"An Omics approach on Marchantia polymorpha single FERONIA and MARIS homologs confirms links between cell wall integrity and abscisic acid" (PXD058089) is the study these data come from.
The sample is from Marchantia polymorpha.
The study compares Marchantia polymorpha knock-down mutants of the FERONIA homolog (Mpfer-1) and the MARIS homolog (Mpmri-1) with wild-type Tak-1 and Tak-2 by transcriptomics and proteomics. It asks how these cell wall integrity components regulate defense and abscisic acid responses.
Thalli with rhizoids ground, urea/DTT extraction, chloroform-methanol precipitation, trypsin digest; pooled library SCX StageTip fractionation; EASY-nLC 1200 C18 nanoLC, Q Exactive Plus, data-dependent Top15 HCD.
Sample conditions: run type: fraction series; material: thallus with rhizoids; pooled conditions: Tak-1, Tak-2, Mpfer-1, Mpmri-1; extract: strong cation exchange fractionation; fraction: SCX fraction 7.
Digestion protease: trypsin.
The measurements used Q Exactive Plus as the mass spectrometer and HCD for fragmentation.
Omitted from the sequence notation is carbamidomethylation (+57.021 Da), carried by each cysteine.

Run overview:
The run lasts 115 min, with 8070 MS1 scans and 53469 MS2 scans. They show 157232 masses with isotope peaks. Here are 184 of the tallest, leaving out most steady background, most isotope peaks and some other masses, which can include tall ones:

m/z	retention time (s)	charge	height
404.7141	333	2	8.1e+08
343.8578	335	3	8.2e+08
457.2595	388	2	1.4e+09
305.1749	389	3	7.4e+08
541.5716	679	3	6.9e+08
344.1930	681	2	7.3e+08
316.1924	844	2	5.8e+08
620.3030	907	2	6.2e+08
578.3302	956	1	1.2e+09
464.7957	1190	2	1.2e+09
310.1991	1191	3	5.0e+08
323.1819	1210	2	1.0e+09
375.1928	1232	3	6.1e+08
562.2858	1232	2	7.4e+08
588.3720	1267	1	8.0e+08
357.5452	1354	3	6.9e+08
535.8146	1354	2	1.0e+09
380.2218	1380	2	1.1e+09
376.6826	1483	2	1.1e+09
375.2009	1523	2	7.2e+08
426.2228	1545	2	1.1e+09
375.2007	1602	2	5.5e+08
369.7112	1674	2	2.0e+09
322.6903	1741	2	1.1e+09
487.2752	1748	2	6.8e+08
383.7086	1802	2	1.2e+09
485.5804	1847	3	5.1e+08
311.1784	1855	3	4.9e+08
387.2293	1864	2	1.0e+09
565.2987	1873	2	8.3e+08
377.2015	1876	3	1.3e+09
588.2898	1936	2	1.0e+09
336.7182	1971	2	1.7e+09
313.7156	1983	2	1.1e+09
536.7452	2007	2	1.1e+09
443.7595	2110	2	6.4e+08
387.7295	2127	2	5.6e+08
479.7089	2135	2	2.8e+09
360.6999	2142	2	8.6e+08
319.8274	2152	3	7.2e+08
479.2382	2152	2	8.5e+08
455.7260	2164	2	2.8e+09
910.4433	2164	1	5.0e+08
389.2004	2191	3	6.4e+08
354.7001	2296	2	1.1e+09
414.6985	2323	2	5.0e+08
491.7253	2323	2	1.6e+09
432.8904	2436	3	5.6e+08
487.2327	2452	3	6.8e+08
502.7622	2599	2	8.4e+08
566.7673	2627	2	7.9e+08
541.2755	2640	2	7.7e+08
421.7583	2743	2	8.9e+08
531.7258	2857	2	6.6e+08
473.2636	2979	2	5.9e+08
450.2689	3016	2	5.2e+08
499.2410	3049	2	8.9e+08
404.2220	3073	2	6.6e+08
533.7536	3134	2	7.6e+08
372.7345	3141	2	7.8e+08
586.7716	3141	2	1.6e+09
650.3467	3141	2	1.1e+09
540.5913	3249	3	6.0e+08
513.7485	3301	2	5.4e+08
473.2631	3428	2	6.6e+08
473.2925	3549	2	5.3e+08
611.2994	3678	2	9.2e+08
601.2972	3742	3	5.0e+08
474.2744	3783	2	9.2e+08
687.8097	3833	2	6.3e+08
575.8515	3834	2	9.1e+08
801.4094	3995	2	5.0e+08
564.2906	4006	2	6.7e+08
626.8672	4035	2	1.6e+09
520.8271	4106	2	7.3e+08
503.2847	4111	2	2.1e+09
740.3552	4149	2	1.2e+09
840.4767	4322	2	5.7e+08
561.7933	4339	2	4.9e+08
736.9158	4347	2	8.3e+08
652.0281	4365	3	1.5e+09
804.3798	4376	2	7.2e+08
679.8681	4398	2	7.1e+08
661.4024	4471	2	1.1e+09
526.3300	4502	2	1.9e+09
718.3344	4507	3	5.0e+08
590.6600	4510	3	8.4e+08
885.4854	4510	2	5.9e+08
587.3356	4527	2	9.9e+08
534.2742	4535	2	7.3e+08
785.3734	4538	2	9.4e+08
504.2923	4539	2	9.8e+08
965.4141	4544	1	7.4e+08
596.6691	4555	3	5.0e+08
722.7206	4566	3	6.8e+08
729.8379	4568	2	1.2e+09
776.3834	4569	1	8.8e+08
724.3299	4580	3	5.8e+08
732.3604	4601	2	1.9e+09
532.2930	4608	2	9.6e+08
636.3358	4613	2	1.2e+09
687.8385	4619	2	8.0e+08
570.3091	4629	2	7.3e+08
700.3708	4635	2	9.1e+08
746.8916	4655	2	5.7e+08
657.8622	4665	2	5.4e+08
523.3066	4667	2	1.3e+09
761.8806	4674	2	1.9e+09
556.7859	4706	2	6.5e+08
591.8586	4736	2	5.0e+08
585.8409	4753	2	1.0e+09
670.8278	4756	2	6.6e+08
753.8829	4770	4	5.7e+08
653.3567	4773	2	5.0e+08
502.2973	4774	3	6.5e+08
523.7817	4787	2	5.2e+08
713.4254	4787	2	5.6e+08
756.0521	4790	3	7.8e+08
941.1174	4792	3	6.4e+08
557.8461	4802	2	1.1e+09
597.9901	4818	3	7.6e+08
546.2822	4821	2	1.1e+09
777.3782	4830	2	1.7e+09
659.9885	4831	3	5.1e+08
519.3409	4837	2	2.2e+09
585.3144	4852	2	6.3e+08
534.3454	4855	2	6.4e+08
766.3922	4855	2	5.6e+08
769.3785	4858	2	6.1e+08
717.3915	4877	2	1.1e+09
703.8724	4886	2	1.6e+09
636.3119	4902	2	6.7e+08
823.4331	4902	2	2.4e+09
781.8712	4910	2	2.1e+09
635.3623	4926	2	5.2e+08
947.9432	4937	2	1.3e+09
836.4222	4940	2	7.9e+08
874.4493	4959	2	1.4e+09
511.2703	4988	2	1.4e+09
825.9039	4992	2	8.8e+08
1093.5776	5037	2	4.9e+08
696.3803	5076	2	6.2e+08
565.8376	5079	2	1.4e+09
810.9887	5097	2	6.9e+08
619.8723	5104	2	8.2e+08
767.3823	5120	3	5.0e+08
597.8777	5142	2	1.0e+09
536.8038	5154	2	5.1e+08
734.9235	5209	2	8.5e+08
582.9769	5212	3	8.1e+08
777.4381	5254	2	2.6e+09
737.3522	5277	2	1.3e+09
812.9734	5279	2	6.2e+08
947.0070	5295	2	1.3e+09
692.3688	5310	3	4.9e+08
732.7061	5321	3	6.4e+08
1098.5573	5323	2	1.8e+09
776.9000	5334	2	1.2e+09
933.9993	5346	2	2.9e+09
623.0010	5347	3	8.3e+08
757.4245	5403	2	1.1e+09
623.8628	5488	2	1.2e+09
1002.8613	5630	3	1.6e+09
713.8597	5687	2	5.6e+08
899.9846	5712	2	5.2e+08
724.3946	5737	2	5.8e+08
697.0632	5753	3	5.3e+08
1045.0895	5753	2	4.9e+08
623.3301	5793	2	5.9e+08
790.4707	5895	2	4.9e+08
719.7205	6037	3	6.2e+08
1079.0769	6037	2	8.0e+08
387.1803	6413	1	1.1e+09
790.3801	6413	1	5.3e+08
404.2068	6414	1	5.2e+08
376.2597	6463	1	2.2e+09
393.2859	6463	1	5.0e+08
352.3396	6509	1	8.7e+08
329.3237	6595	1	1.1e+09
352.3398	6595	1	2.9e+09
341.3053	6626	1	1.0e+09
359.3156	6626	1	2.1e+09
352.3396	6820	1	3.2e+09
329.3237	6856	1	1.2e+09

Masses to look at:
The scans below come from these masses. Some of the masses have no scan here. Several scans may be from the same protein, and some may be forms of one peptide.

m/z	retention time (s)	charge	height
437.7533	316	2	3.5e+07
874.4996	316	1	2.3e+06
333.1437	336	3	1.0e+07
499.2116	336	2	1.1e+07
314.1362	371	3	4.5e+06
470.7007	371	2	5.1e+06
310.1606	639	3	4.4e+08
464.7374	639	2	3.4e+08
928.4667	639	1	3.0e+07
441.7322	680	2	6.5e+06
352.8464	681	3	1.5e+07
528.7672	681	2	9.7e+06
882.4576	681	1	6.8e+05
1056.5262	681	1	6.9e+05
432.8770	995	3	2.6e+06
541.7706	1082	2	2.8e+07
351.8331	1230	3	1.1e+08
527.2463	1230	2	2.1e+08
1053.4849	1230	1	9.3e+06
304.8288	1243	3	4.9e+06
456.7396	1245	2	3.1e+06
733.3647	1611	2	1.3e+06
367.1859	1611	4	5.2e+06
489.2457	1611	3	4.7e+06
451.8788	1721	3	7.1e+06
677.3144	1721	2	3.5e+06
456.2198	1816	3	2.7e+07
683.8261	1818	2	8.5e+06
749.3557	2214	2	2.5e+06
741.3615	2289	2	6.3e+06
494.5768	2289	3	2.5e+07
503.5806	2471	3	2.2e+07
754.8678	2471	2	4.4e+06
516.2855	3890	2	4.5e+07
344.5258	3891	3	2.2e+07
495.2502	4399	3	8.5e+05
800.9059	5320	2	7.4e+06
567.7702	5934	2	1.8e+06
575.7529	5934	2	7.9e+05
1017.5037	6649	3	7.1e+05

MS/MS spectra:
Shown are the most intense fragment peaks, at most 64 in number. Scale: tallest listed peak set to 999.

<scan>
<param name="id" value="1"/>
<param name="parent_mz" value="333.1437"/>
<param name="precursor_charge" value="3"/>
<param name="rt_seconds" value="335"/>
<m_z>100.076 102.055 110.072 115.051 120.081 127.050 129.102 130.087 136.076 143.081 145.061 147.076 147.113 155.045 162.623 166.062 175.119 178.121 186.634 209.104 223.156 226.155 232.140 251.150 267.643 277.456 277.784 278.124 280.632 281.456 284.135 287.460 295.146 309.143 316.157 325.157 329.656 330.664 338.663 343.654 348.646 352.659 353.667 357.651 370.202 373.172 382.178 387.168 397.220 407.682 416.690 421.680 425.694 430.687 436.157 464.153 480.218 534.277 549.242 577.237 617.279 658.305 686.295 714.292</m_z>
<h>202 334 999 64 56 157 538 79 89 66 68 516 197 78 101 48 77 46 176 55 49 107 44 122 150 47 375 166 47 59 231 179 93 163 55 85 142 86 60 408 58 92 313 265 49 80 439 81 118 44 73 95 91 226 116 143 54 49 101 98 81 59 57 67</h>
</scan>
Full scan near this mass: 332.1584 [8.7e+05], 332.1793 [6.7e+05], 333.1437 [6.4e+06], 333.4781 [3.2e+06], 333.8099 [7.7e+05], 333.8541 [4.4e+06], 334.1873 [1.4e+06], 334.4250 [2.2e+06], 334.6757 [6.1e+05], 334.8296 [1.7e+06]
Peak assignments: y2 +AG at 147.076, y3 +H at 284.135, y4 +I at 397.220, y5 +H at 534.277, y5(2+) at 267.643, y6(2+) +D at 325.157, y7(2+) +G at 353.667, y8(2+) +G at 382.178, y9(2+) +S at 425.694, b7 at 714.292, b7(2+) at 357.651, y8-18(2+) at 373.172, y9-18(2+) at 416.690, b7-18(2+) at 348.646, a7 at 686.295, Imm-H at 110.072
Peptide call: M(+15.99)SGGDHIHAG
Posterior probability: 99%
Close rivals: none
Source protein: Ribulose bisphosphate carboxylase large chain (rbcL, P06292)

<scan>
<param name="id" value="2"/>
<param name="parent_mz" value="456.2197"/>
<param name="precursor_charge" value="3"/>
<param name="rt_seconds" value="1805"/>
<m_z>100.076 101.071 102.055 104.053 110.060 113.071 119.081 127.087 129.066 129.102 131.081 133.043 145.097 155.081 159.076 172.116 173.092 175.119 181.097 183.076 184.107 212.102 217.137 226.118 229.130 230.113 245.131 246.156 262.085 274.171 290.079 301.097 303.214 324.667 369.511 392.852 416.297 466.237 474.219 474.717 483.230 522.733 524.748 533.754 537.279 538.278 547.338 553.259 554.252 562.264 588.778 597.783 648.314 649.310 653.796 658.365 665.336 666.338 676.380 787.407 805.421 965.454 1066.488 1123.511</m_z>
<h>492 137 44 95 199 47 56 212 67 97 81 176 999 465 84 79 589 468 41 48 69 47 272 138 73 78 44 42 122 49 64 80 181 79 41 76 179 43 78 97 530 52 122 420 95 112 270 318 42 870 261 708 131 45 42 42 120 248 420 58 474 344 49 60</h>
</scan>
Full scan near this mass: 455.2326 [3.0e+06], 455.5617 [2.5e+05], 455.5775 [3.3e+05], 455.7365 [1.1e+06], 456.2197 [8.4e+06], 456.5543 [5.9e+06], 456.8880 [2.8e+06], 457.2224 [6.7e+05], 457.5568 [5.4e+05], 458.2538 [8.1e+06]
Peak assignments: y1 +R at 175.119, y2 +K at 303.214, y3 +L at 416.297, y4 +M at 547.338, y4(2+) at 274.171, y5 +E at 676.380, y6 +E at 805.421, y7 +C at 965.454, y7(2+) at 483.230, y8(2+) +T at 533.754, y9(2+) +G at 562.264, y10(2+) +A at 597.783, b2 +AT at 173.092, y5-18 at 658.365, y6-18 at 787.407, y7-18(2+) at 474.219, y7-17(2+) at 474.717, y8-18(2+) at 524.748, y9-18(2+) at 553.259, y10-18(2+) at 588.778, b2-18 at 155.081, b3-18 at 226.118, a2 at 145.097, int AG-28 at 101.071, int AG at 129.066, int GT-28 at 131.081, int GT at 159.076, int TAG-18 at 212.102, int ML-28 at 217.137, int TAG at 230.113, int ML at 245.131, int TC at 262.085, int CE at 290.079, Imm-E at 102.055, Imm-M at 104.053, Imm-C(cam) at 133.043
Peptide call: ATAGTCEEMLKR
Posterior probability: 99%
Close rivals: none
Source protein: Ribulose bisphosphate carboxylase large chain (rbcL, P06292)

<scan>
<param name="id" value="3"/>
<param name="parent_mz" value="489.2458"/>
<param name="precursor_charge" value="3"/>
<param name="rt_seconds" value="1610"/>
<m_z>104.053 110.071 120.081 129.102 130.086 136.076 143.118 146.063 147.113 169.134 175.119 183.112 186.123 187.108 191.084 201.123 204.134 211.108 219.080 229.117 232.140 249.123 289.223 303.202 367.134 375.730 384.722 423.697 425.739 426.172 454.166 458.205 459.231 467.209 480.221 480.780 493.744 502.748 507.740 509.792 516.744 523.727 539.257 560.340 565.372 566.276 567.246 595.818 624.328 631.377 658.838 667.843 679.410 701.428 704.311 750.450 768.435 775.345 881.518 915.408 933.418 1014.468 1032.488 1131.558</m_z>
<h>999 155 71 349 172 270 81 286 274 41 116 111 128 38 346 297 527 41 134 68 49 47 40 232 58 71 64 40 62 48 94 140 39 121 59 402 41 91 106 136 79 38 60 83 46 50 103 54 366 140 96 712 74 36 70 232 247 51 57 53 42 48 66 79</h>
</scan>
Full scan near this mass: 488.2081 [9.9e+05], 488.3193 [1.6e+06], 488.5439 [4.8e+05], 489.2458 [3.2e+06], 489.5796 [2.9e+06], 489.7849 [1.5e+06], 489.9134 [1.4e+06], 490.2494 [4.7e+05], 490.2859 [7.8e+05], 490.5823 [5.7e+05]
Peak assignments: y1 +K at 147.113, y2 +G at 204.134, y3 +V at 303.202, y6 +GTV at 560.340, y7 +A at 631.377, y8 +H at 768.435, y8(2+) at 384.722, y9 +I at 881.518, y10(2+) +H at 509.792, y12(2+) +GD at 595.818, y13(2+) +G at 624.328, y14(2+) +S at 667.843, b2 +MS at 219.080, y1-18 at 129.102, y1-17 at 130.086, y2-18 at 186.123, y2-17 at 187.108, y14-18(2+) at 658.838, b11-18(2+) at 523.727, a2 at 191.084, int TV-18 at 183.112, int TV at 201.123, int GGDH at 367.134, Imm-M at 104.053, Imm-H at 110.071
Peptide call: MSGGDHIHAGTVVGK
Posterior probability: 99%
Close rivals: none
Source protein: Ribulose bisphosphate carboxylase large chain (rbcL, P06292)

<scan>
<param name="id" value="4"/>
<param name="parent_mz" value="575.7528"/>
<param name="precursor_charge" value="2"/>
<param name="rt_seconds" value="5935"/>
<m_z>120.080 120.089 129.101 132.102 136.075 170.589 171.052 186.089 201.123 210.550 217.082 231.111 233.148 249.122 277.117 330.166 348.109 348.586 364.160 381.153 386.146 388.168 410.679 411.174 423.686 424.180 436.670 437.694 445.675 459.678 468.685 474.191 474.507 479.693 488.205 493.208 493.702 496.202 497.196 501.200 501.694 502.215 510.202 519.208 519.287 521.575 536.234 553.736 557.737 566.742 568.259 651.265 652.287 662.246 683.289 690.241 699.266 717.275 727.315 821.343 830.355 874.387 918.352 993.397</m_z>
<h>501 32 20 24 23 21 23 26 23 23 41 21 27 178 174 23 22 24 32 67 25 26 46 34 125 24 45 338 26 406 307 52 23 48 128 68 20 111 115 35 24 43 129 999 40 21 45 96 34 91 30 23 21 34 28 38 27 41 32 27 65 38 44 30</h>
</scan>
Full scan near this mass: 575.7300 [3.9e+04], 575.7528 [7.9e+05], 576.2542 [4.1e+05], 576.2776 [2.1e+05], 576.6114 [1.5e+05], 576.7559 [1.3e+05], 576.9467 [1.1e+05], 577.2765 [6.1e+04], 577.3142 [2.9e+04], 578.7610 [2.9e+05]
Peak assignments: y1 +L at 132.102, y2 +T at 233.148, y6 at 727.315, y7 +F at 874.387, b2 +FE at 277.117, b3 +F at 424.180, b5 +D(+37.95)I at 690.241, b7 +ID at 918.352, y3-18 at 330.166, a2 at 249.122, a5 at 662.246, p-18(2+) at 566.742, Imm-F at 120.080
Peptide call: FEFDIIDTL and a calcium ion in place of two protons (+37.947 Da), position not fixed by the fragments
Posterior probability: 65%
Close rivals: none
Source protein: Ribulose bisphosphate carboxylase large chain (rbcL, P06292), if the peptide is right

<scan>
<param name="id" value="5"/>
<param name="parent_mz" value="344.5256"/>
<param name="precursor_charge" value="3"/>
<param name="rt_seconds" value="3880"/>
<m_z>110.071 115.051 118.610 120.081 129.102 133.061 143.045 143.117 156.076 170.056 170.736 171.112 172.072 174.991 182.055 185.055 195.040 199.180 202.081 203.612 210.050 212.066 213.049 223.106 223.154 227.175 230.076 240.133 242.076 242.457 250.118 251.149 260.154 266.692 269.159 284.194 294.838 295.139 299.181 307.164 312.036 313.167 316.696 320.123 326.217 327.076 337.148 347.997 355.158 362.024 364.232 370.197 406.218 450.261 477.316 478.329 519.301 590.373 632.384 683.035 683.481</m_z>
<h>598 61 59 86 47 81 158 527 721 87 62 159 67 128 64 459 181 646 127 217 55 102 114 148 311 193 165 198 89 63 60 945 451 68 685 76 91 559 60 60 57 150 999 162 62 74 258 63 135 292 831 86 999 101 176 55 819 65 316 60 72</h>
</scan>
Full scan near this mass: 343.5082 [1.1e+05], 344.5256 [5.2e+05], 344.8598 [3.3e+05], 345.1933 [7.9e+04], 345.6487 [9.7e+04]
Peak assignments: y1 +H at 156.076, y2 +I at 269.159, y3 +H at 406.218, y3(2+) at 203.612, y4 +L at 519.301, y4(2+) at 260.154, y5 +L at 632.384, y5(2+) at 316.696, b2 +DN at 230.076, y2-18 at 251.149, b2-18 at 212.066, b2-17 at 213.049, a2 at 202.081, int GL-28 at 143.117, int GL at 171.112, int NG at 172.072, int LL-28 at 199.180, int LL at 227.175, int GLL at 284.194, int LLH at 364.232, int LLLH at 477.316, Imm-H at 110.071
Peptide call: DNGLLLHIH
Posterior probability: 99%
Close rivals: none
Source protein: Ribulose bisphosphate carboxylase large chain (rbcL, P06292)

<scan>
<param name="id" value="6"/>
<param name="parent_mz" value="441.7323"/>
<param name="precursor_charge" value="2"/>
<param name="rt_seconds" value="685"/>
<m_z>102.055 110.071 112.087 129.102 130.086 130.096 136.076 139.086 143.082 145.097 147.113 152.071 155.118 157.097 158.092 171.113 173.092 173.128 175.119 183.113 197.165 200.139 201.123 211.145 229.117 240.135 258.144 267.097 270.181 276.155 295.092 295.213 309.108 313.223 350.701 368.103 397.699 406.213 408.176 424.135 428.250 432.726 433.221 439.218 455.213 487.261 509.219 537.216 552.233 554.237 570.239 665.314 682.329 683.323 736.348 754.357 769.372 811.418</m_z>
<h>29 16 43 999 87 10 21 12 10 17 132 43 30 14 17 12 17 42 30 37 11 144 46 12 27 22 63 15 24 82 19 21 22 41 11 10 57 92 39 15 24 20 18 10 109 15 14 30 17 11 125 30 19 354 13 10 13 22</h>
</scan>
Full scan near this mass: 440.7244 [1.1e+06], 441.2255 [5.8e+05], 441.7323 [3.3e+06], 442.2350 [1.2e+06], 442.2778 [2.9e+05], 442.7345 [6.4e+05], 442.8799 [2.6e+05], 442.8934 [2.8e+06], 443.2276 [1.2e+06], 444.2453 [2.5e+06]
Peak assignments: y1 +K at 147.113, y2 +E at 276.155, y3 +Y at 439.218, y4 +D at 554.237, y6 +IS at 754.357, b6 at 736.348, y1-18 at 129.102, y1-17 at 130.086, y2-18 at 258.144, y4-17 at 537.216, p-18(2+) at 432.726, p-17(2+) at 433.221, Imm-E at 102.055, Imm-Y at 136.076
Peptide call: KISDYEK
Posterior probability: 99%
Close rivals: none
Source protein: Myb-like domain-containing protein (AXG93_1069s1010, A0A176WCK4)

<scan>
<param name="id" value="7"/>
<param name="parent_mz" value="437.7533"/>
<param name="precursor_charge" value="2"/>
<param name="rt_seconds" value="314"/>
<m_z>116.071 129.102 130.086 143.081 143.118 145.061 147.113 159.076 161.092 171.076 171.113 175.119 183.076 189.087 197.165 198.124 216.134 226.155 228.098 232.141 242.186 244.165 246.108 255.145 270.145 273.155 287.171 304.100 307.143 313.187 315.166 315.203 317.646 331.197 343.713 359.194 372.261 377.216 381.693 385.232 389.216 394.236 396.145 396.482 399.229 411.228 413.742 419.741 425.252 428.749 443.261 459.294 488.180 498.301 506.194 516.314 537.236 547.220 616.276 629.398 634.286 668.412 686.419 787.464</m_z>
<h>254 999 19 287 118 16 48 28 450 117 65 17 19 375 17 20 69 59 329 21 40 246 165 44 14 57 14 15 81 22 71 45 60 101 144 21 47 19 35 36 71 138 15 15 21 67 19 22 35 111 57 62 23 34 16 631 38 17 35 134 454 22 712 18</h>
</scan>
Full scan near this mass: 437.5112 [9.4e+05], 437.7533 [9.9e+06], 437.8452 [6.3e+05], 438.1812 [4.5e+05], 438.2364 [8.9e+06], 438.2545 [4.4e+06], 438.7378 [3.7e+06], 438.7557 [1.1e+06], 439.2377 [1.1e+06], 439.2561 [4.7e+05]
Peak assignments: y1 +K at 147.113, y2 +P at 244.165, y3 +K at 372.261, y4 +S at 459.294, y5 +G at 516.314, y6 +L at 629.398, y6(2+) at 315.203, y7 +G at 686.419, y7(2+) at 343.713, y8 +T at 787.464, y8(2+) at 394.236, b2 +ST at 189.087, b3 +G at 246.108, b4 +L at 359.194, y1-18 at 129.102, y1-17 at 130.086, y2-18 at 226.155, y5-18 at 498.301, y7-18 at 668.412, y8-18(2+) at 385.232, b2-18 at 171.076, b3-18 at 228.098, a2 at 161.092, a4 at 331.197, p-18(2+) at 428.749, int GL-28 at 143.118, int GS at 145.061, int TG at 159.076, int GL at 171.113, int SK-18 at 198.124, int SK at 216.134, int GSK-18 at 255.145, int GSK at 273.155, int SKP at 313.187, int GLGS at 315.166
Peptide call: STGLGSKPK
Posterior probability: 99%
Close rivals: none
Source protein: HIG1 domain-containing protein (Mp_1g12260, A0AAF6APB3)

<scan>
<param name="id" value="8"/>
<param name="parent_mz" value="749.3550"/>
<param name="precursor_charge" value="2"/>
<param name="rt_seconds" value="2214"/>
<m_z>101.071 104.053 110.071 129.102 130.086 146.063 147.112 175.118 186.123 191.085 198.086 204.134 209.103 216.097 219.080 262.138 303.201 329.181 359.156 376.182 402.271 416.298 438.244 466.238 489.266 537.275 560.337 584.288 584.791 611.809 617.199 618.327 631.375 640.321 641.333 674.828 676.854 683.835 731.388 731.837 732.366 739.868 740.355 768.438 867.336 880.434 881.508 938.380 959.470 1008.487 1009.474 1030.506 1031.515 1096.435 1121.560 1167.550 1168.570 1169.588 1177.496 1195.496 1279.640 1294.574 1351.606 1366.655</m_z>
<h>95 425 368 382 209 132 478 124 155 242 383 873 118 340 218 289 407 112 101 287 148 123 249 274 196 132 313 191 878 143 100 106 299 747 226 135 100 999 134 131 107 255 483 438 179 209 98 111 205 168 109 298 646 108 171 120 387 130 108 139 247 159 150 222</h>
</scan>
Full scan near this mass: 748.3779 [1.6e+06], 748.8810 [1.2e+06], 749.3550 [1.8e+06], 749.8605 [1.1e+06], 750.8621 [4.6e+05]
Peak assignments: none
Peptide call: unknown

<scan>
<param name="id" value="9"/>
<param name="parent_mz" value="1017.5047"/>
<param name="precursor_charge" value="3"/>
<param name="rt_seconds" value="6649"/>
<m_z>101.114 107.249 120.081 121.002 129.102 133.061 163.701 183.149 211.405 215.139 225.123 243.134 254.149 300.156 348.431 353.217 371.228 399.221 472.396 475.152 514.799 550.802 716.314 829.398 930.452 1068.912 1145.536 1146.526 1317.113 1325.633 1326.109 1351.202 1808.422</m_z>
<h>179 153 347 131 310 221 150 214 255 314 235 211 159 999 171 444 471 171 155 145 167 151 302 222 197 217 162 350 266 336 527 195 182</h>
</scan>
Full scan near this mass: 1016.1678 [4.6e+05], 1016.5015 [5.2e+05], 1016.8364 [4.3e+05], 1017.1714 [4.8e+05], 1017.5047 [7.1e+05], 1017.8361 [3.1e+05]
Peak assignments: y5 at 716.314, y6 +L at 829.398, y23(2+) at 1325.633, b2 +EL at 243.134, b3 +G at 300.156, b4 +V at 399.221, y23-17(2+) at 1317.113, b2-18 at 225.123, a2 at 215.139, a4 at 371.228, int GVP at 254.149, Imm-F at 120.081
Peptide call: ELGVPIVM(+15.99)HDYLTGGFTANTSLAFYCR as its M+2 isotope
Posterior probability: 35%
Close rivals: ELGVPIVM(+15.99)HDYLTGGFTAN(+0.98)TSLAFYCR as its M+1 isotope, 20%
A deamidated peptide is hard to tell from a heavier isotope of the unmodified one.
Source protein: Ribulose bisphosphate carboxylase large chain (rbcL, P06292), if the peptide is right

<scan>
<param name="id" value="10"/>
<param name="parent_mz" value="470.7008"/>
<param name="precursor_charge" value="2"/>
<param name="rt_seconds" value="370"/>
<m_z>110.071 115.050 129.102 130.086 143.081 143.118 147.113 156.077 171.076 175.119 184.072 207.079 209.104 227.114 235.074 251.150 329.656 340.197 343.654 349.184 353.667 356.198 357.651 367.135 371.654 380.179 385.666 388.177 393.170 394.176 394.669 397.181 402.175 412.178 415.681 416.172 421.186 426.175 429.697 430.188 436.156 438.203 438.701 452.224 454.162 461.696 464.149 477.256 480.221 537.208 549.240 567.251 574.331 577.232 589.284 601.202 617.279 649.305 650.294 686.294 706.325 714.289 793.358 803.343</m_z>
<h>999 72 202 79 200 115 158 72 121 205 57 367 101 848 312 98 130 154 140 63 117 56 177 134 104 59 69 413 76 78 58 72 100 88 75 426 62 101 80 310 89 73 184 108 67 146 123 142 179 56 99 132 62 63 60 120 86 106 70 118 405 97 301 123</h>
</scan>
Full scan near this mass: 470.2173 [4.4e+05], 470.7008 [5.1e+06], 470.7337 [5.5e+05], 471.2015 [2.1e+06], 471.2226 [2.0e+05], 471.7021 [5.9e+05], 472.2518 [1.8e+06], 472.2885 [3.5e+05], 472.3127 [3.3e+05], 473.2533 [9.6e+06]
Against scan 1, the neutral mass is about 57.02 Da lighter. Shared peaks include scan 1's b7 and b7(2+). Moved by the same mass, divided by the ion's charge: scan 1's y3 to 227.114 (y2 here), y4 to 340.197 (y3 here), y5 to 477.256 (y4 here), y8(2+) to 353.667 (y7(2+) here), y9(2+) to 397.181 (y8(2+) here).
Peak assignments: y2 +HA at 227.114, y3 +I at 340.197, y4 +H at 477.256, y6 +GD at 649.305, y7 +G at 706.325, y7(2+) at 353.667, y8 +S at 793.358, y8(2+) at 397.181, b2 +M(+15.99)S at 235.074, b5 +GGD at 464.149, b6 +H at 601.202, b7 +I at 714.289, b7(2+) at 357.651, b8(2+) +H at 426.175, y2-18 at 209.104, y8-18(2+) at 388.177, b2-64 at 171.076, b6-64 at 537.208, a2 at 207.079, a7 at 686.294, p-64(2+) at 438.701, p-18(2+) at 461.696, int GG at 115.050, int HI at 251.150, int GGDH at 367.135, Imm-H at 110.071
Peptide call: M(+15.99)SGGDHIHA
Posterior probability: 99%
Close rivals: none
Source protein: Ribulose bisphosphate carboxylase large chain (rbcL, P06292)

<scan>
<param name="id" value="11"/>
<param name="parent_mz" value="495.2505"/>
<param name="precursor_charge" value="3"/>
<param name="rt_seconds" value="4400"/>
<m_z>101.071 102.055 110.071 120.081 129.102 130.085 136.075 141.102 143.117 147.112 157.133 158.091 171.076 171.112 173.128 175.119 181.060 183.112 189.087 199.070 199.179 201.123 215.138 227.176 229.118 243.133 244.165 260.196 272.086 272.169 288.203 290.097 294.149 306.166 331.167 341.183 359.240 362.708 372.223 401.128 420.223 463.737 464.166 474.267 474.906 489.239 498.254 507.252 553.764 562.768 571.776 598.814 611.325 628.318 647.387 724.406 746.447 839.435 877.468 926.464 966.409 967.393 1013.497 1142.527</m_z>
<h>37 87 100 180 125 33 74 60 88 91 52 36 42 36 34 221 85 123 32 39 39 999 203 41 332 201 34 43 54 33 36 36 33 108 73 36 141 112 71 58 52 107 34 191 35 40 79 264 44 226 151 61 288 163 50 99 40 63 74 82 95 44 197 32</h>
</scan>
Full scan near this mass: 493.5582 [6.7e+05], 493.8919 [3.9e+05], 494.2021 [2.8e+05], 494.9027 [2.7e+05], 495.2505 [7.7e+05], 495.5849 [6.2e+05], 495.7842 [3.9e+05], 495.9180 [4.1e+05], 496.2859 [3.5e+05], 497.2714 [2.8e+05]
Peak assignments: y1 +R at 175.119, y2 +L at 288.203, y3 +A at 359.240, y4 +D at 474.267, y5 +H at 611.325, y5(2+) at 306.166, y6 +I at 724.406, y6(2+) at 362.708, y7 +D at 839.435, y7(2+) at 420.223, y8 +S at 926.464, y8(2+) at 463.737, y9 +S at 1013.497, y9(2+) at 507.252, y10(2+) +E at 571.776, y11(2+) +L at 628.318, b2 +DL at 229.118, y1-17 at 158.091, y10-18(2+) at 562.768, a2 at 201.123, int LL-28 at 199.179, int LE-28 at 215.138, int LL at 227.176, int LE at 243.133, int SSD-18 at 272.086, int SSD at 290.097, Imm-E at 102.055, Imm-H at 110.071
Peptide call: DLLESSDIHDALR
Posterior probability: 99%
Close rivals: none
Source protein: Peptidase C45 hydrolase domain-containing protein (Mp_3g08690, A0AAF6AYS3)

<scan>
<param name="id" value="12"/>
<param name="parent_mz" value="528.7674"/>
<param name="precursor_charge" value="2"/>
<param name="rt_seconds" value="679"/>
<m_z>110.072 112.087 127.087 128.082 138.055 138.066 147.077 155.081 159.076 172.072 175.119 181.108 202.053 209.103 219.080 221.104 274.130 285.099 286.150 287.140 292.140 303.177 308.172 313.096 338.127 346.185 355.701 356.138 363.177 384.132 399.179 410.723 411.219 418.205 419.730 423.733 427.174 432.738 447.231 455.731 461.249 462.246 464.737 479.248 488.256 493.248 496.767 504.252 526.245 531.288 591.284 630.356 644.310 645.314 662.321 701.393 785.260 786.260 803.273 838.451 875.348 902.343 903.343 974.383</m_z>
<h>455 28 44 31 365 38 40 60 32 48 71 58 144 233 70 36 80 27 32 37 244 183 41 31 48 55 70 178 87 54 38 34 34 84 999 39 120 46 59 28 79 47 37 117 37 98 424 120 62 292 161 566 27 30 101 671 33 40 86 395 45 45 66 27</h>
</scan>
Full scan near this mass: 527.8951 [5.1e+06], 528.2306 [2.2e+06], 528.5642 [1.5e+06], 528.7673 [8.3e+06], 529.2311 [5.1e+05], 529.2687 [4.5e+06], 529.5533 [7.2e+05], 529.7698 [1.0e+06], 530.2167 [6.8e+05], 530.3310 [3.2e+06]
Peak assignments: y1 +Q at 147.077, y2 +R at 303.177, y3 +D at 418.205, y4 +I at 531.288, y5 +V at 630.356, y6 +A at 701.393, y7 +H at 838.451, y7(2+) at 419.730, y8(2+) +M(+15.99) at 493.248, b2 +AM(+15.99) at 219.080, b3 +H at 356.138, b4 +A at 427.174, b5 +V at 526.245, b8(2+) +IDR at 455.731, y2-17 at 286.150, y7-18(2+) at 410.723, y7-17(2+) at 411.219, y8-64(2+) at 461.249, b2-64 at 155.081, b3-64 at 292.140, b3-18 at 338.127, b4-64 at 363.177, b5-64 at 462.246, a4 at 399.179, p-64(2+) at 496.767, int HA-28 at 181.108, int HA at 209.103, int M(+15.99)H at 285.099, int HAV at 308.172, Imm-H at 110.072, Imm-R-17 at 112.087
Peptide call: AM(+15.99)HAVIDRQ
Posterior probability: 99%
Close rivals: none
Source protein: Ribulose bisphosphate carboxylase large chain (rbcL, P06292)

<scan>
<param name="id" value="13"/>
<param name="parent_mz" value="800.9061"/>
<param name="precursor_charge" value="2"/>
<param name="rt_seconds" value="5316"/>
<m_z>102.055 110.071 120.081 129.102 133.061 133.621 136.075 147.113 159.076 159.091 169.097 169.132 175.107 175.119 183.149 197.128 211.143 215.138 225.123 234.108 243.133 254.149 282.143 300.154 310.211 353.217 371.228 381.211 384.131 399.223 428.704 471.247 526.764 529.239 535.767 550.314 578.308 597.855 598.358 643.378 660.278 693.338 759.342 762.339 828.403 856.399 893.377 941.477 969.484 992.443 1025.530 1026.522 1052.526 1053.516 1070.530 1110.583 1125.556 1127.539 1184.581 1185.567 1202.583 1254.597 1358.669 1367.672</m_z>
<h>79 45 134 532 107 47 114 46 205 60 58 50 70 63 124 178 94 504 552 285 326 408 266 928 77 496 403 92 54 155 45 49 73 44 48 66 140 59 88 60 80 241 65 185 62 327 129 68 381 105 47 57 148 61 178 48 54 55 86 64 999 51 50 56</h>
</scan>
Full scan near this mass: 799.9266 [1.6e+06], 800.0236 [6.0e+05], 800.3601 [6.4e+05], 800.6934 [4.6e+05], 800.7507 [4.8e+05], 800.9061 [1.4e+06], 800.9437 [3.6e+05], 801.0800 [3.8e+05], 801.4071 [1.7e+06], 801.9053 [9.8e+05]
Peak assignments: y2 +GG at 133.061, y3 +T at 234.108, y7 at 762.339, y8 +M at 893.377, y9 +V at 992.443, y11 +PI at 1202.583, y13 +GV at 1358.669, b2 +EL at 243.133, b3 +G at 300.154, b4 +V at 399.223, y11-18 at 1184.581, b2-18 at 225.123, b3-18 at 282.143, b4-18 at 381.211, a1 at 102.055, a2 at 215.138, a4 at 371.228, int TG at 159.076, int VP-28 at 169.132, int PI-28 at 183.149, int VP at 197.128, int PI at 211.143, int GVP at 254.149, int VPI at 310.211, int MHD at 384.131, int HDYL at 529.239, int PIVMH at 578.308, int PIVMHD at 693.338, Imm-H at 110.071, Imm-Y at 136.075
Peptide call: ELGVPIVMHDYLTGG
Posterior probability: 99%
Close rivals: none
Source protein: Ribulose bisphosphate carboxylase large chain (rbcL, P06292)

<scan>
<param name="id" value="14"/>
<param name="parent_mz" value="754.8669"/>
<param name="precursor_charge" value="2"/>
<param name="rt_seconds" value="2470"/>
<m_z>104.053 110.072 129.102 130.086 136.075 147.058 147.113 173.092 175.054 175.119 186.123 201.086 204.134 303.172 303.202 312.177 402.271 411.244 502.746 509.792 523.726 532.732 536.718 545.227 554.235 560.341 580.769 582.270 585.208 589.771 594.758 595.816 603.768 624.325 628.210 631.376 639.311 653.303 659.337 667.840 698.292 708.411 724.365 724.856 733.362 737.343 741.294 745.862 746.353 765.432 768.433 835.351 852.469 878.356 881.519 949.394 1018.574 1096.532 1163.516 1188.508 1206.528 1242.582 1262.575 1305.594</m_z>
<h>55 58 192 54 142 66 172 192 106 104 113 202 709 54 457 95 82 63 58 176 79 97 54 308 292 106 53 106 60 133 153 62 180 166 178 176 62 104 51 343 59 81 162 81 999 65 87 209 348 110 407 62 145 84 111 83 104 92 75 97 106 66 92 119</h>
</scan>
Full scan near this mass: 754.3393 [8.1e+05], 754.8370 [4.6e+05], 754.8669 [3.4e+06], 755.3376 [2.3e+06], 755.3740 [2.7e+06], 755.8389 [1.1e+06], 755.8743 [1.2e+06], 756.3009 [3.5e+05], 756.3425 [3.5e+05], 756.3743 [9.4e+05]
Against scan 3, this peptide measures about 43.00 Da heavier. Recurring here: that scan's y6, y7, y8, y9, y10(2+), y12(2+), y13(2+) and y14(2+).
Peak assignments: y1 +K at 147.113, y2 +G at 204.134, y3 +V at 303.202, y4 +V at 402.271, y6 +GT at 560.341, y7 +A at 631.376, y8 +H at 768.433, y9 +I at 881.519, y10 +H at 1018.574, y10(2+) at 509.792, y12(2+) +GD at 595.816, y13(2+) +G at 624.325, y14(2+) +S at 667.840, b1 +(+43.01)-M at 175.054, b6 at 628.210, b7 +I at 741.294, b8 +H at 878.356, b9 +A at 949.394, b11(2+) +GT at 554.235, b12 +V at 1206.528, b12(2+) at 603.768, b13 +V at 1305.594, b13(2+) at 653.303, y1-18 at 129.102, y1-17 at 130.086, y2-18 at 186.123, b11-18(2+) at 545.227, b12-18 at 1188.508, b12-18(2+) at 594.758, a1 at 147.058, p-18(2+) at 745.862, p-17(2+) at 746.353, Imm-M at 104.053, Imm-H at 110.072
Peptide call: (+43.01)-MSGGDHIHAGTVVGK
Posterior probability: 90%
Close rivals: none
Source protein: Ribulose bisphosphate carboxylase large chain (rbcL, P06292)

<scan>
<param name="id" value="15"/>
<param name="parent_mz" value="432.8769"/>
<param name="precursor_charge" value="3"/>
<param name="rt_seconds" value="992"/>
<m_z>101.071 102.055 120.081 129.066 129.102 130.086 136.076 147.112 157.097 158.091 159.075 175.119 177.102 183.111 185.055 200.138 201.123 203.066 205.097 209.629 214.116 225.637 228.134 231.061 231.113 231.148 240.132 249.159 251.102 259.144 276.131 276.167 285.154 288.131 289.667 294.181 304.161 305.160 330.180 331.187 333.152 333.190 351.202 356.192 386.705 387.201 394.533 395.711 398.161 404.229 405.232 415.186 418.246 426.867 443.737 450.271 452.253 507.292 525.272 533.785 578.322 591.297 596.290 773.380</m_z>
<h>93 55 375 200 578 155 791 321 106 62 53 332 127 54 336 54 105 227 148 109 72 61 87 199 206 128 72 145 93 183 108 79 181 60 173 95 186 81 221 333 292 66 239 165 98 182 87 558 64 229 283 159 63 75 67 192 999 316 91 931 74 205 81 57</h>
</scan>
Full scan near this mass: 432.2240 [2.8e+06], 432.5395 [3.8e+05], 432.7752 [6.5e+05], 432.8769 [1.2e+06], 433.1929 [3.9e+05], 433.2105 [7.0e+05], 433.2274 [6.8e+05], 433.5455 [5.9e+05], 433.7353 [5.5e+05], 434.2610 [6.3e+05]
Peak assignments: y1 +R at 175.119, y3(2+) +RS at 209.629, y5(2+) +KD at 331.187, y6(2+) +E at 395.711, y7(2+) +I at 452.253, y8(2+) +Y at 533.785, y8(3+) at 356.192, y9(2+) +D at 591.297, y9(3+) at 394.533, b2 +DD at 231.061, y1-17 at 158.091, y6-18(2+) at 386.705, y6-17(2+) at 387.201, y7-17(2+) at 443.737, y8-17(2+) at 525.272, a2 at 203.066, Imm-E at 102.055, Imm-Y at 136.076
Peptide call: DDYIEKDRSR
Posterior probability: 99%
Close rivals: none
Source protein: Ribulose bisphosphate carboxylase large chain (rbcL, P06292)

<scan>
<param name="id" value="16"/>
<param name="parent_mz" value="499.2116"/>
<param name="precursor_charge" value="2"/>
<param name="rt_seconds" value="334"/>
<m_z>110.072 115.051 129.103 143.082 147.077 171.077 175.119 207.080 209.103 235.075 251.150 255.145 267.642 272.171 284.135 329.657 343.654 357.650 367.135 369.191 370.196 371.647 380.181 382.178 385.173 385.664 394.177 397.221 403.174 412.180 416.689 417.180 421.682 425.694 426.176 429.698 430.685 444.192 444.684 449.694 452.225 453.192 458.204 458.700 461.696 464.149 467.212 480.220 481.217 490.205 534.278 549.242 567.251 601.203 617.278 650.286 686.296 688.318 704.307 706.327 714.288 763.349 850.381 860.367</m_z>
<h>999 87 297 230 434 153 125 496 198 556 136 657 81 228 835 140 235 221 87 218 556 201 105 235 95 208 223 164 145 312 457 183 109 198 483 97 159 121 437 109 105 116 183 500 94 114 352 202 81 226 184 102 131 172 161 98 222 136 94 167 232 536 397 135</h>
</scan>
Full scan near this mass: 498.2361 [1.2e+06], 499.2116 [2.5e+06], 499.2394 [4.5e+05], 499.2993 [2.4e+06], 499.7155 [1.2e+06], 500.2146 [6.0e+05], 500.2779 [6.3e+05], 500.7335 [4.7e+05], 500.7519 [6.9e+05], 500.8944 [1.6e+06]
The same neutral mass as scan 1, in a different charge state and at about the same time. The peaks in common include scan 1's b7(2+), y2, y3, y4, y5, y5(2+), y8(2+) and y9(2+).
Peak assignments: y2 +AG at 147.077, y3 +H at 284.135, y4 +I at 397.221, y5 +H at 534.278, y5(2+) at 267.642, y7 +GD at 706.327, y8 +G at 763.349, y8(2+) at 382.178, y9 +S at 850.381, y9(2+) at 425.694, b2 +M(+15.99)S at 235.075, b5 +GGD at 464.149, b6 +H at 601.203, b7 +I at 714.288, b7(2+) at 357.650, b8(2+) +H at 426.176, b9(2+) +A at 461.696, y7-18 at 688.318, y9-18(2+) at 416.689, b2-64 at 171.077, b7-64 at 650.286, a2 at 207.080, a7 at 686.296, p-64(2+) at 467.212, p-18(2+) at 490.205, int GG at 115.051, int HA at 209.103, int HI at 251.150, int GGDH at 367.135, Imm-H at 110.072
Peptide call: M(+15.99)SGGDHIHAG
Posterior probability: 99%
Close rivals: none
Source protein: Ribulose bisphosphate carboxylase large chain (rbcL, P06292)

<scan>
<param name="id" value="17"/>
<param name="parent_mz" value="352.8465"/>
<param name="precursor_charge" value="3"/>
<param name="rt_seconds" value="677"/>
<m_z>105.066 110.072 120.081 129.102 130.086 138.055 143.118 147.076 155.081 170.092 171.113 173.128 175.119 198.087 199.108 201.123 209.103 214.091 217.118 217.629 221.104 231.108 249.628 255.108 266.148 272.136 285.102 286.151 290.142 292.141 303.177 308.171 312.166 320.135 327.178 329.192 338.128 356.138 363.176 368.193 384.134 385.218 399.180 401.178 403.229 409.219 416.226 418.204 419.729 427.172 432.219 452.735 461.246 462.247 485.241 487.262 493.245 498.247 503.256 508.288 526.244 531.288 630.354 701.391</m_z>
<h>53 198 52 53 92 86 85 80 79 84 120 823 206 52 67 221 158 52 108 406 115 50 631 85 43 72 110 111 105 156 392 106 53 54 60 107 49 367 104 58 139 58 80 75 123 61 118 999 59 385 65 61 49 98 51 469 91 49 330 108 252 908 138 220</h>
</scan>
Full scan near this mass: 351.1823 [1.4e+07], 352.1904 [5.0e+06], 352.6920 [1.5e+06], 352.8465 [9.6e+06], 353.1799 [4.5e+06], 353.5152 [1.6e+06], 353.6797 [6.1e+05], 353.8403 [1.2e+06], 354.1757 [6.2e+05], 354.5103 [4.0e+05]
The same neutral mass as scan 12, at another charge and at about the same time. The peaks in common include that scan's y1, y2, y3, y4, y5, y6, y7(2+) and y8(2+).
Peak assignments: y1 +Q at 147.076, y2 +R at 303.177, y3 +D at 418.204, y4 +I at 531.288, y4(2+) at 266.148, y5 +V at 630.354, y6 +A at 701.391, y7(2+) +H at 419.729, y8(2+) +M(+15.99) at 493.245, b3 +AM(+15.99)H at 356.138, b4 +A at 427.172, b4(2+) at 214.091, b5 +V at 526.244, y2-17 at 286.151, y3-17 at 401.178, y8-64(2+) at 461.246, b2-64 at 155.081, b3-64 at 292.141, b3-18 at 338.128, b4-64 at 363.176, b5-64 at 462.247, a4 at 399.180, a5 at 498.247, int AV-28 at 143.118, int AV at 171.113, int HA at 209.103, int DR at 272.136, int M(+15.99)H at 285.102, int HAV at 308.171, int IDR at 385.218, Imm-H at 110.072
Peptide call: AM(+15.99)HAVIDRQ
Posterior probability: 98%
Close rivals: none
Source protein: Ribulose bisphosphate carboxylase large chain (rbcL, P06292)

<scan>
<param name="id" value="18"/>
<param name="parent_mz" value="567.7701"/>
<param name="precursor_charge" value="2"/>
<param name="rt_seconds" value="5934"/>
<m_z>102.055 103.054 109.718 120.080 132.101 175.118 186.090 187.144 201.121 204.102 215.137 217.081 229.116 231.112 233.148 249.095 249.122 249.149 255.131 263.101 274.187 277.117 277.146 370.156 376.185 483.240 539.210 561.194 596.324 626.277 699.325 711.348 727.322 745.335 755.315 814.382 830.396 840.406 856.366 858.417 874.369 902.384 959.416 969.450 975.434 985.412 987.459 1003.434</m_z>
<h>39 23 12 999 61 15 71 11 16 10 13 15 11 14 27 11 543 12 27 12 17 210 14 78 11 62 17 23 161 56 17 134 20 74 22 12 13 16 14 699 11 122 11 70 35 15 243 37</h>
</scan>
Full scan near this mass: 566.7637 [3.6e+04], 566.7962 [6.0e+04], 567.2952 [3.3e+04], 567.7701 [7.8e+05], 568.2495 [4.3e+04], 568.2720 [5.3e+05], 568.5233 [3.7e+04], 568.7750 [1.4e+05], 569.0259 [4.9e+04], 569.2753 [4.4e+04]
Peak assignments: y1 +L at 132.101, y2 +T at 233.148, y3 +D(+21.98) at 370.156, y4 +I at 483.240, y5 +I at 596.324, y6 +D at 711.348, y7 +F at 858.417, y8 +E at 987.459, b2 +FE at 277.117, b4 +FD at 539.210, b7 +IID(+21.98) at 902.384, b8 +T at 1003.434, y2-18 at 215.137, y7-18 at 840.406, y8-18 at 969.450, a2 at 249.122, a8 at 975.434, int DI-28 at 201.121, int DI at 229.116, int FD at 263.101, int FDI at 376.185, Imm-E at 102.055, Imm-F at 120.080
Peptide call: FEFDIIDTL and a sodium ion in place of a proton (+21.982 Da), position not fixed by the fragments
Posterior probability: 90%
Close rivals: none
Source protein: Ribulose bisphosphate carboxylase large chain (rbcL, P06292)

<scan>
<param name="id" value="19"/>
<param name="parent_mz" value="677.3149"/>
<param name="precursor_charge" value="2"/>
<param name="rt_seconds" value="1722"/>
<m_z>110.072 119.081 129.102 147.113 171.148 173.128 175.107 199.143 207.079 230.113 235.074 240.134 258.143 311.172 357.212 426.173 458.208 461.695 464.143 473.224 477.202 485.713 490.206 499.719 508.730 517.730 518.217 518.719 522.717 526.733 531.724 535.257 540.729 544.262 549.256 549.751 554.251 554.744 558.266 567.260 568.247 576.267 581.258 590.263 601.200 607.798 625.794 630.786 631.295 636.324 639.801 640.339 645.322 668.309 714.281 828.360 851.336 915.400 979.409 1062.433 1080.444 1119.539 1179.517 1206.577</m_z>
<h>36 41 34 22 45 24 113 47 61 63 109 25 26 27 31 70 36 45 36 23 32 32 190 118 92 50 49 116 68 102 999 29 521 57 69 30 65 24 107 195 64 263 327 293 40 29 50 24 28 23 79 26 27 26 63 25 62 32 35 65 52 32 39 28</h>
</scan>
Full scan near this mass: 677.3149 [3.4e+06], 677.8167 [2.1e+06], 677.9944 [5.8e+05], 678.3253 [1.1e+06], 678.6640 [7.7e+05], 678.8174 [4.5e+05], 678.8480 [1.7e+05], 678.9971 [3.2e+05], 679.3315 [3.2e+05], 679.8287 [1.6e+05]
Relative to scan 16, this peptide measures about 356.21 Da heavier. Shared peaks include scan 16's b2, b5, b6, b7, b8(2+) and b9(2+). Moved by the same mass: that scan's y3 to 640.339 (y7 here), y8 to 1119.539 (y12 here), y9 to 1206.577 (y13 here).
Peak assignments: y2 +VG at 175.107, y7 at 640.339, y12 at 1119.539, y13 +S at 1206.577, b2 +M(+15.99)S at 235.074, b5 +GGD at 464.143, b6 +H at 601.200, b7 +I at 714.281, b8 +H at 851.336, b8(2+) at 426.173, b9(2+) +A at 461.695, b10 +G at 979.409, b10(2+) at 490.206, b11 +T at 1080.444, b11(2+) at 540.729, b12 +V at 1179.517, b12(2+) at 590.263, b13(2+) +V at 639.801, y4-18 at 357.212, b10-64 at 915.400, b11-18 at 1062.433, b11-18(2+) at 531.724, b12-18(2+) at 581.258, b13-18(2+) at 630.786, a2 at 207.079, p-18(2+) at 668.309, int VV-28 at 171.148, int VV at 199.143, int AGT at 230.113, int GTV-18 at 240.134, int GTV at 258.143, Imm-H at 110.072
Peptide call: M(+15.99)SGGDHIHAGTVVG
Posterior probability: 99%
Close rivals: none
Source protein: Ribulose bisphosphate carboxylase large chain (rbcL, P06292)

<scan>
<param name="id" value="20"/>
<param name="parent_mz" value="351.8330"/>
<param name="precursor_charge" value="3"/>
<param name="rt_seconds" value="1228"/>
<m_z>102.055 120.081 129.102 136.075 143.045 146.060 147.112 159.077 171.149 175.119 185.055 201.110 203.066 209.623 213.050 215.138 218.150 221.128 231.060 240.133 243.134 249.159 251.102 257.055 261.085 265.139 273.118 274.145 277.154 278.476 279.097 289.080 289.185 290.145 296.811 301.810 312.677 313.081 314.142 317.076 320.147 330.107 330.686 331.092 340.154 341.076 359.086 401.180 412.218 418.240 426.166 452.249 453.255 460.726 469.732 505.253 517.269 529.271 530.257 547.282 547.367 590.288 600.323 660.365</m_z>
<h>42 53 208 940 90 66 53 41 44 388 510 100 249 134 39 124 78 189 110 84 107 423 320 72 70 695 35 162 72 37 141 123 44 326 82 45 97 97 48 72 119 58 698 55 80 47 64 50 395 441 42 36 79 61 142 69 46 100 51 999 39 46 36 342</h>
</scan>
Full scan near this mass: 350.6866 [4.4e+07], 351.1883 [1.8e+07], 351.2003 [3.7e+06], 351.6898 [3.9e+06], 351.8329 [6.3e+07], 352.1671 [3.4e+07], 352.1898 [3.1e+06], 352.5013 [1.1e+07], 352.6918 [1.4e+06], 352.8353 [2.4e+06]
Against scan 15, the neutral mass is about 243.13 Da lighter. Recurring here: that scan's b2 and y1. Shifted by that mass, divided by the ion's charge: that scan's y5(2+) to 209.623 (y3(2+) here), y6(2+) to 274.145 (y4(2+) here), y7(2+) to 330.686 (y5(2+) here), y8(2+) to 412.218 (y6(2+) here), y9(2+) to 469.732 (y7(2+) here).
Peak assignments: y1 +R at 175.119, y2 +D at 290.145, y3 +K at 418.240, y3(2+) at 209.623, y4 +E at 547.282, y4(2+) at 274.145, y5 +I at 660.365, y5(2+) at 330.686, y6(2+) +Y at 412.218, y7(2+) +D at 469.732, b2 +DD at 231.060, y2-17 at 273.118, y3-17(2+) at 201.110, y4-18 at 529.271, y4-17 at 530.257, y4-18(2+) at 265.139, y7-18(2+) at 460.726, b2-18 at 213.050, a2 at 203.066, int IE-28 at 215.138, int IE at 243.134, int YI-28 at 249.159, int DY-28 at 251.102, int YI at 277.154, int DY at 279.097, Imm-E at 102.055, Imm-Y at 136.075
Peptide call: DDYIEKDR
Posterior probability: 99%
Close rivals: none
Source protein: Ribulose bisphosphate carboxylase large chain (rbcL, P06292)

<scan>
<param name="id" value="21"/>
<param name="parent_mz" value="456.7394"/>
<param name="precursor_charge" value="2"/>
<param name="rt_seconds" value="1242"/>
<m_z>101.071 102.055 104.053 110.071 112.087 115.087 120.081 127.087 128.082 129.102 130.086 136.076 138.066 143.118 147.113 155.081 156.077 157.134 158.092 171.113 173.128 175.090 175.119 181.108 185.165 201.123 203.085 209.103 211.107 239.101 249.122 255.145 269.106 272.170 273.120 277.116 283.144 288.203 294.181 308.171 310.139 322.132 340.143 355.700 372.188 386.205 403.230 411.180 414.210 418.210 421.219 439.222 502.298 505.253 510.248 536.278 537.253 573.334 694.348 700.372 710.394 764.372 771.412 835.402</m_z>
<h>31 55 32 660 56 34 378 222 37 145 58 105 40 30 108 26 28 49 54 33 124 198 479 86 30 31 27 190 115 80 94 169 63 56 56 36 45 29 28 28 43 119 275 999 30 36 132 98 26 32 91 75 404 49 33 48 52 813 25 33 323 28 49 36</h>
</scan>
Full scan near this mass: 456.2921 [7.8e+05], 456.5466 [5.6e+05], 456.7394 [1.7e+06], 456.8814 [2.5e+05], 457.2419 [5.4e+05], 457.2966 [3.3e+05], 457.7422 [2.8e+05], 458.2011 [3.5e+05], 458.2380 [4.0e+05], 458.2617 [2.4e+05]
Peak assignments: y1 +R at 175.119, y3 +ID at 403.230, y4 +V at 502.298, y5 +A at 573.334, y6 +H at 710.394, y6(2+) at 355.700, y7(2+) +M at 421.219, b2 +AM at 203.085, b3 +H at 340.143, b4 +A at 411.180, b5 +V at 510.248, y1-17 at 158.092, y2-17 at 273.120, y3-17 at 386.205, b3-18 at 322.132, a2 at 175.090, int AV-28 at 143.118, int AV at 171.113, int HA-28 at 181.108, int HA at 209.103, int MH at 269.106, int HAV at 308.171, Imm-M at 104.053, Imm-H at 110.071, Imm-R-17 at 112.087
Peptide call: AMHAVIDR
Posterior probability: 99%
Close rivals: none
Source protein: Ribulose bisphosphate carboxylase large chain (rbcL, P06292)

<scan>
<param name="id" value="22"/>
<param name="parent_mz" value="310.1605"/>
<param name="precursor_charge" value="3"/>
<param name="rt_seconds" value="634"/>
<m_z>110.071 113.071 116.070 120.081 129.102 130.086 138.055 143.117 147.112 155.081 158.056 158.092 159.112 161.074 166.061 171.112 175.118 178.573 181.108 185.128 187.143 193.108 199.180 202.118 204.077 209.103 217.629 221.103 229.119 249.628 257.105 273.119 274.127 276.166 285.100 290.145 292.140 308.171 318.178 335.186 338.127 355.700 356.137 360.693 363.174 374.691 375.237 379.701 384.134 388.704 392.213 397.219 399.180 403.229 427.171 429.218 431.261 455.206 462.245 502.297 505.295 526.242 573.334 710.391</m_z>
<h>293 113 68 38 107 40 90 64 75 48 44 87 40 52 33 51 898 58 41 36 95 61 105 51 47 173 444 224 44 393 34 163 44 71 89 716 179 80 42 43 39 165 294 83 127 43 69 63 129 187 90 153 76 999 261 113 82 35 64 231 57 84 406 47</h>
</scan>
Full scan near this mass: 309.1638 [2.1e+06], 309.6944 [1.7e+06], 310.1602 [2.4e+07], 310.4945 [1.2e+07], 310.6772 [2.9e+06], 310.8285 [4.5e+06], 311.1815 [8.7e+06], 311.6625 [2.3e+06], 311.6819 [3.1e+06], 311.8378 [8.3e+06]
Relative to scan 21, this peptide measures about 16.00 Da heavier. The peaks in common include that scan's y1, y3, y4, y5, y6 and y6(2+). Shifted by that mass, divided by the ion's charge: scan 21's b3 to 356.137, b4 to 427.171, b5 to 526.242, y7(2+) to 429.218.
Peak assignments: y1 +R at 175.118, y2 +D at 290.145, y3 +I at 403.229, y3(2+) at 202.118, y4 +V at 502.297, y5 +A at 573.334, y6 +H at 710.391, y6(2+) at 355.700, y7(2+) +M(+15.99) at 429.218, b3 +AM(+15.99)H at 356.137, b3(2+) at 178.573, b4 +A at 427.171, b5 +V at 526.242, y1-17 at 158.092, y2-17 at 273.119, y7-64(2+) at 397.219, b2-64 at 155.081, b3-64 at 292.140, b3-18 at 338.127, b4-64 at 363.174, b5-64 at 462.245, a4 at 399.180, int AV-28 at 143.117, int AV at 171.112, int HA-28 at 181.108, int HA at 209.103, int ID at 229.119, int M(+15.99)H-28 at 257.105, int M(+15.99)H at 285.100, int HAV at 308.171, int M(+15.99)HAV at 455.206, Imm-H at 110.071
Peptide call: AM(+15.99)HAVIDR
Posterior probability: 99%
Close rivals: none
Source protein: Ribulose bisphosphate carboxylase large chain (rbcL, P06292)

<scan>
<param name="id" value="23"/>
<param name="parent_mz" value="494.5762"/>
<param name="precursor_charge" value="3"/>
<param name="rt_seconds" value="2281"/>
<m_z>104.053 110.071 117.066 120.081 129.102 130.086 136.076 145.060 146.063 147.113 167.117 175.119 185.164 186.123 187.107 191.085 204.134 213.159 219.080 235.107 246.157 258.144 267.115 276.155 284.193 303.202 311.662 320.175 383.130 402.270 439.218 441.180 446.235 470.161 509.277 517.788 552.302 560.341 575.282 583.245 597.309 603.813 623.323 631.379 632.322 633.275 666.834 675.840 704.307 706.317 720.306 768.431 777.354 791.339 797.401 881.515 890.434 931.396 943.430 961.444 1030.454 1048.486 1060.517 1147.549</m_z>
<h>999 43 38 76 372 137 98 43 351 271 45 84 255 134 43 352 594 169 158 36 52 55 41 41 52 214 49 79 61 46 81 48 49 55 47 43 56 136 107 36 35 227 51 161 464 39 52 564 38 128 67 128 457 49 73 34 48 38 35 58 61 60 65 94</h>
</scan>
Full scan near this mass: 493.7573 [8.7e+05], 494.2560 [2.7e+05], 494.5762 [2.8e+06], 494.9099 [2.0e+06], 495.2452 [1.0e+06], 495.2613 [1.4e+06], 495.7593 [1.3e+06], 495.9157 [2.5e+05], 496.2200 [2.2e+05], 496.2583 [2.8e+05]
Relative to scan 3, this peptide measures about 15.99 Da heavier. Recurring here: that scan's b2, y1, y2, y3, y6, y7, y8 and y9. Shifted by that mass, divided by the ion's charge: that scan's y10(2+) to 517.788, y12(2+) to 603.813, y13(2+) to 632.322, y14(2+) to 675.840.
Peak assignments: y1 +K at 147.113, y2 +G at 204.134, y3 +V at 303.202, y4 +V at 402.270, y6 +GT at 560.341, y7 +A at 631.379, y8 +H at 768.431, y9 +I at 881.515, y10(2+) +H(+15.99) at 517.788, y12(2+) +GD at 603.813, y13(2+) +G at 632.322, y14(2+) +S at 675.840, b2 +MS at 219.080, y1-18 at 129.102, y1-17 at 130.086, y2-18 at 186.123, y2-17 at 187.107, y10-17(2+) at 509.277, y13-18(2+) at 623.323, y14-18(2+) at 666.834, a2 at 191.085, int SG-28 at 117.066, int SG at 145.060, int GTV at 258.144, int GGDH(+15.99) at 383.130, Imm-M at 104.053, Imm-H at 110.071
Peptide call: MSGGDH(+15.99)IHAGTVVGK
Posterior probability: 90%
Close rivals: none
Source protein: Ribulose bisphosphate carboxylase large chain (rbcL, P06292)

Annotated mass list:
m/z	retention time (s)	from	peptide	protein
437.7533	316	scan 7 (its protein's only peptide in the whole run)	STGLGSKPK	HIG1 domain-containing protein (A0AAF6APB3) (rests on one peptide)
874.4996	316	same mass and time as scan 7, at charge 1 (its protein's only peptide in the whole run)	STGLGSKPK	HIG1 domain-containing protein (A0AAF6APB3) (rests on one peptide)
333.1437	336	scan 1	M(+15.99)SGGDHIHAG	rbcL
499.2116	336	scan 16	M(+15.99)SGGDHIHAG	rbcL
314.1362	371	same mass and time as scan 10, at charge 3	M(+15.99)SGGDHIHA	rbcL
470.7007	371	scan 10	M(+15.99)SGGDHIHA	rbcL
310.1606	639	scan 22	AM(+15.99)HAVIDR	rbcL
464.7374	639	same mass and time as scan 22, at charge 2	AM(+15.99)HAVIDR	rbcL
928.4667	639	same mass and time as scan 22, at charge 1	AM(+15.99)HAVIDR	rbcL
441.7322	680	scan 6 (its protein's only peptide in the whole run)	KISDYEK	Myb-like domain-containing protein (A0A176WCK4) (rests on one peptide)
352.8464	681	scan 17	AM(+15.99)HAVIDRQ	rbcL
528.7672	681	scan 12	AM(+15.99)HAVIDRQ	rbcL
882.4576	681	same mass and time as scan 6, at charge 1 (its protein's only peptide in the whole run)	KISDYEK	Myb-like domain-containing protein (A0A176WCK4) (rests on one peptide)
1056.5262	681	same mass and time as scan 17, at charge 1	AM(+15.99)HAVIDRQ	rbcL
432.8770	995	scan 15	DDYIEKDRSR	rbcL
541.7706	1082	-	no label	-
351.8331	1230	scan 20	DDYIEKDR	rbcL
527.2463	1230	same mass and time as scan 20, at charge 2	DDYIEKDR	rbcL
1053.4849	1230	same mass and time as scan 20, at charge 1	DDYIEKDR	rbcL
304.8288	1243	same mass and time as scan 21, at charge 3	AMHAVIDR	rbcL
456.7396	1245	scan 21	AMHAVIDR	rbcL
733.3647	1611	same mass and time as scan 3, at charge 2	MSGGDHIHAGTVVGK	rbcL
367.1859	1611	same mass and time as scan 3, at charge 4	MSGGDHIHAGTVVGK	rbcL
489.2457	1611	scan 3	MSGGDHIHAGTVVGK	rbcL
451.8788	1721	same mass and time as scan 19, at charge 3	M(+15.99)SGGDHIHAGTVVG	rbcL
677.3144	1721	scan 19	M(+15.99)SGGDHIHAGTVVG	rbcL
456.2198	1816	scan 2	ATAGTCEEMLKR	rbcL
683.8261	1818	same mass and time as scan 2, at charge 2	ATAGTCEEMLKR	rbcL
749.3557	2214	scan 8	no label	-
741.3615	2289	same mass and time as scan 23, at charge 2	MSGGDH(+15.99)IHAGTVVGK	rbcL
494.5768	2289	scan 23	MSGGDH(+15.99)IHAGTVVGK	rbcL
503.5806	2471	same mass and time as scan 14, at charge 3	(+43.01)-MSGGDHIHAGTVVGK	rbcL
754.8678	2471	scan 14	(+43.01)-MSGGDHIHAGTVVGK	rbcL
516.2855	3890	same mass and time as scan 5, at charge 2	DNGLLLHIH	rbcL
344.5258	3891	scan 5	DNGLLLHIH	rbcL
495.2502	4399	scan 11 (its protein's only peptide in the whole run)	DLLESSDIHDALR	Peptidase C45 hydrolase domain-containing protein (A0AAF6AYS3) (rests on one peptide)
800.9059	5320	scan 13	ELGVPIVMHDYLTGG	rbcL
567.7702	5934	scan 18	FEFDIIDTL with a sodium ion in place of a proton (+21.982 Da) (unlocalised)	rbcL
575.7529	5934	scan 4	FEFDIIDTL with a calcium ion in place of two protons (+37.947 Da) (unlocalised) (uncertain)	rbcL, if the peptide is right
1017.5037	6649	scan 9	ELGVPIVM(+15.99)HDYLTGGFTANTSLAFYCR as its M+2 isotope (only a guess)	rbcL, if the peptide is right

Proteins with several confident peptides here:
- Scans 1, 2, 3, 5, 10, 12, 13, 14, 15, 16, 17, 18, 19, 20, 21, 22 and 23: 12 peptides of Ribulose bisphosphate carboxylase large chain (rbcL, P06292). These scans cover residues 242-253, 259-273, 286-294, 296-304, 320-334, 351-360 and 467-475 of its 475 residues. Scans 4 and 9 may belong here too.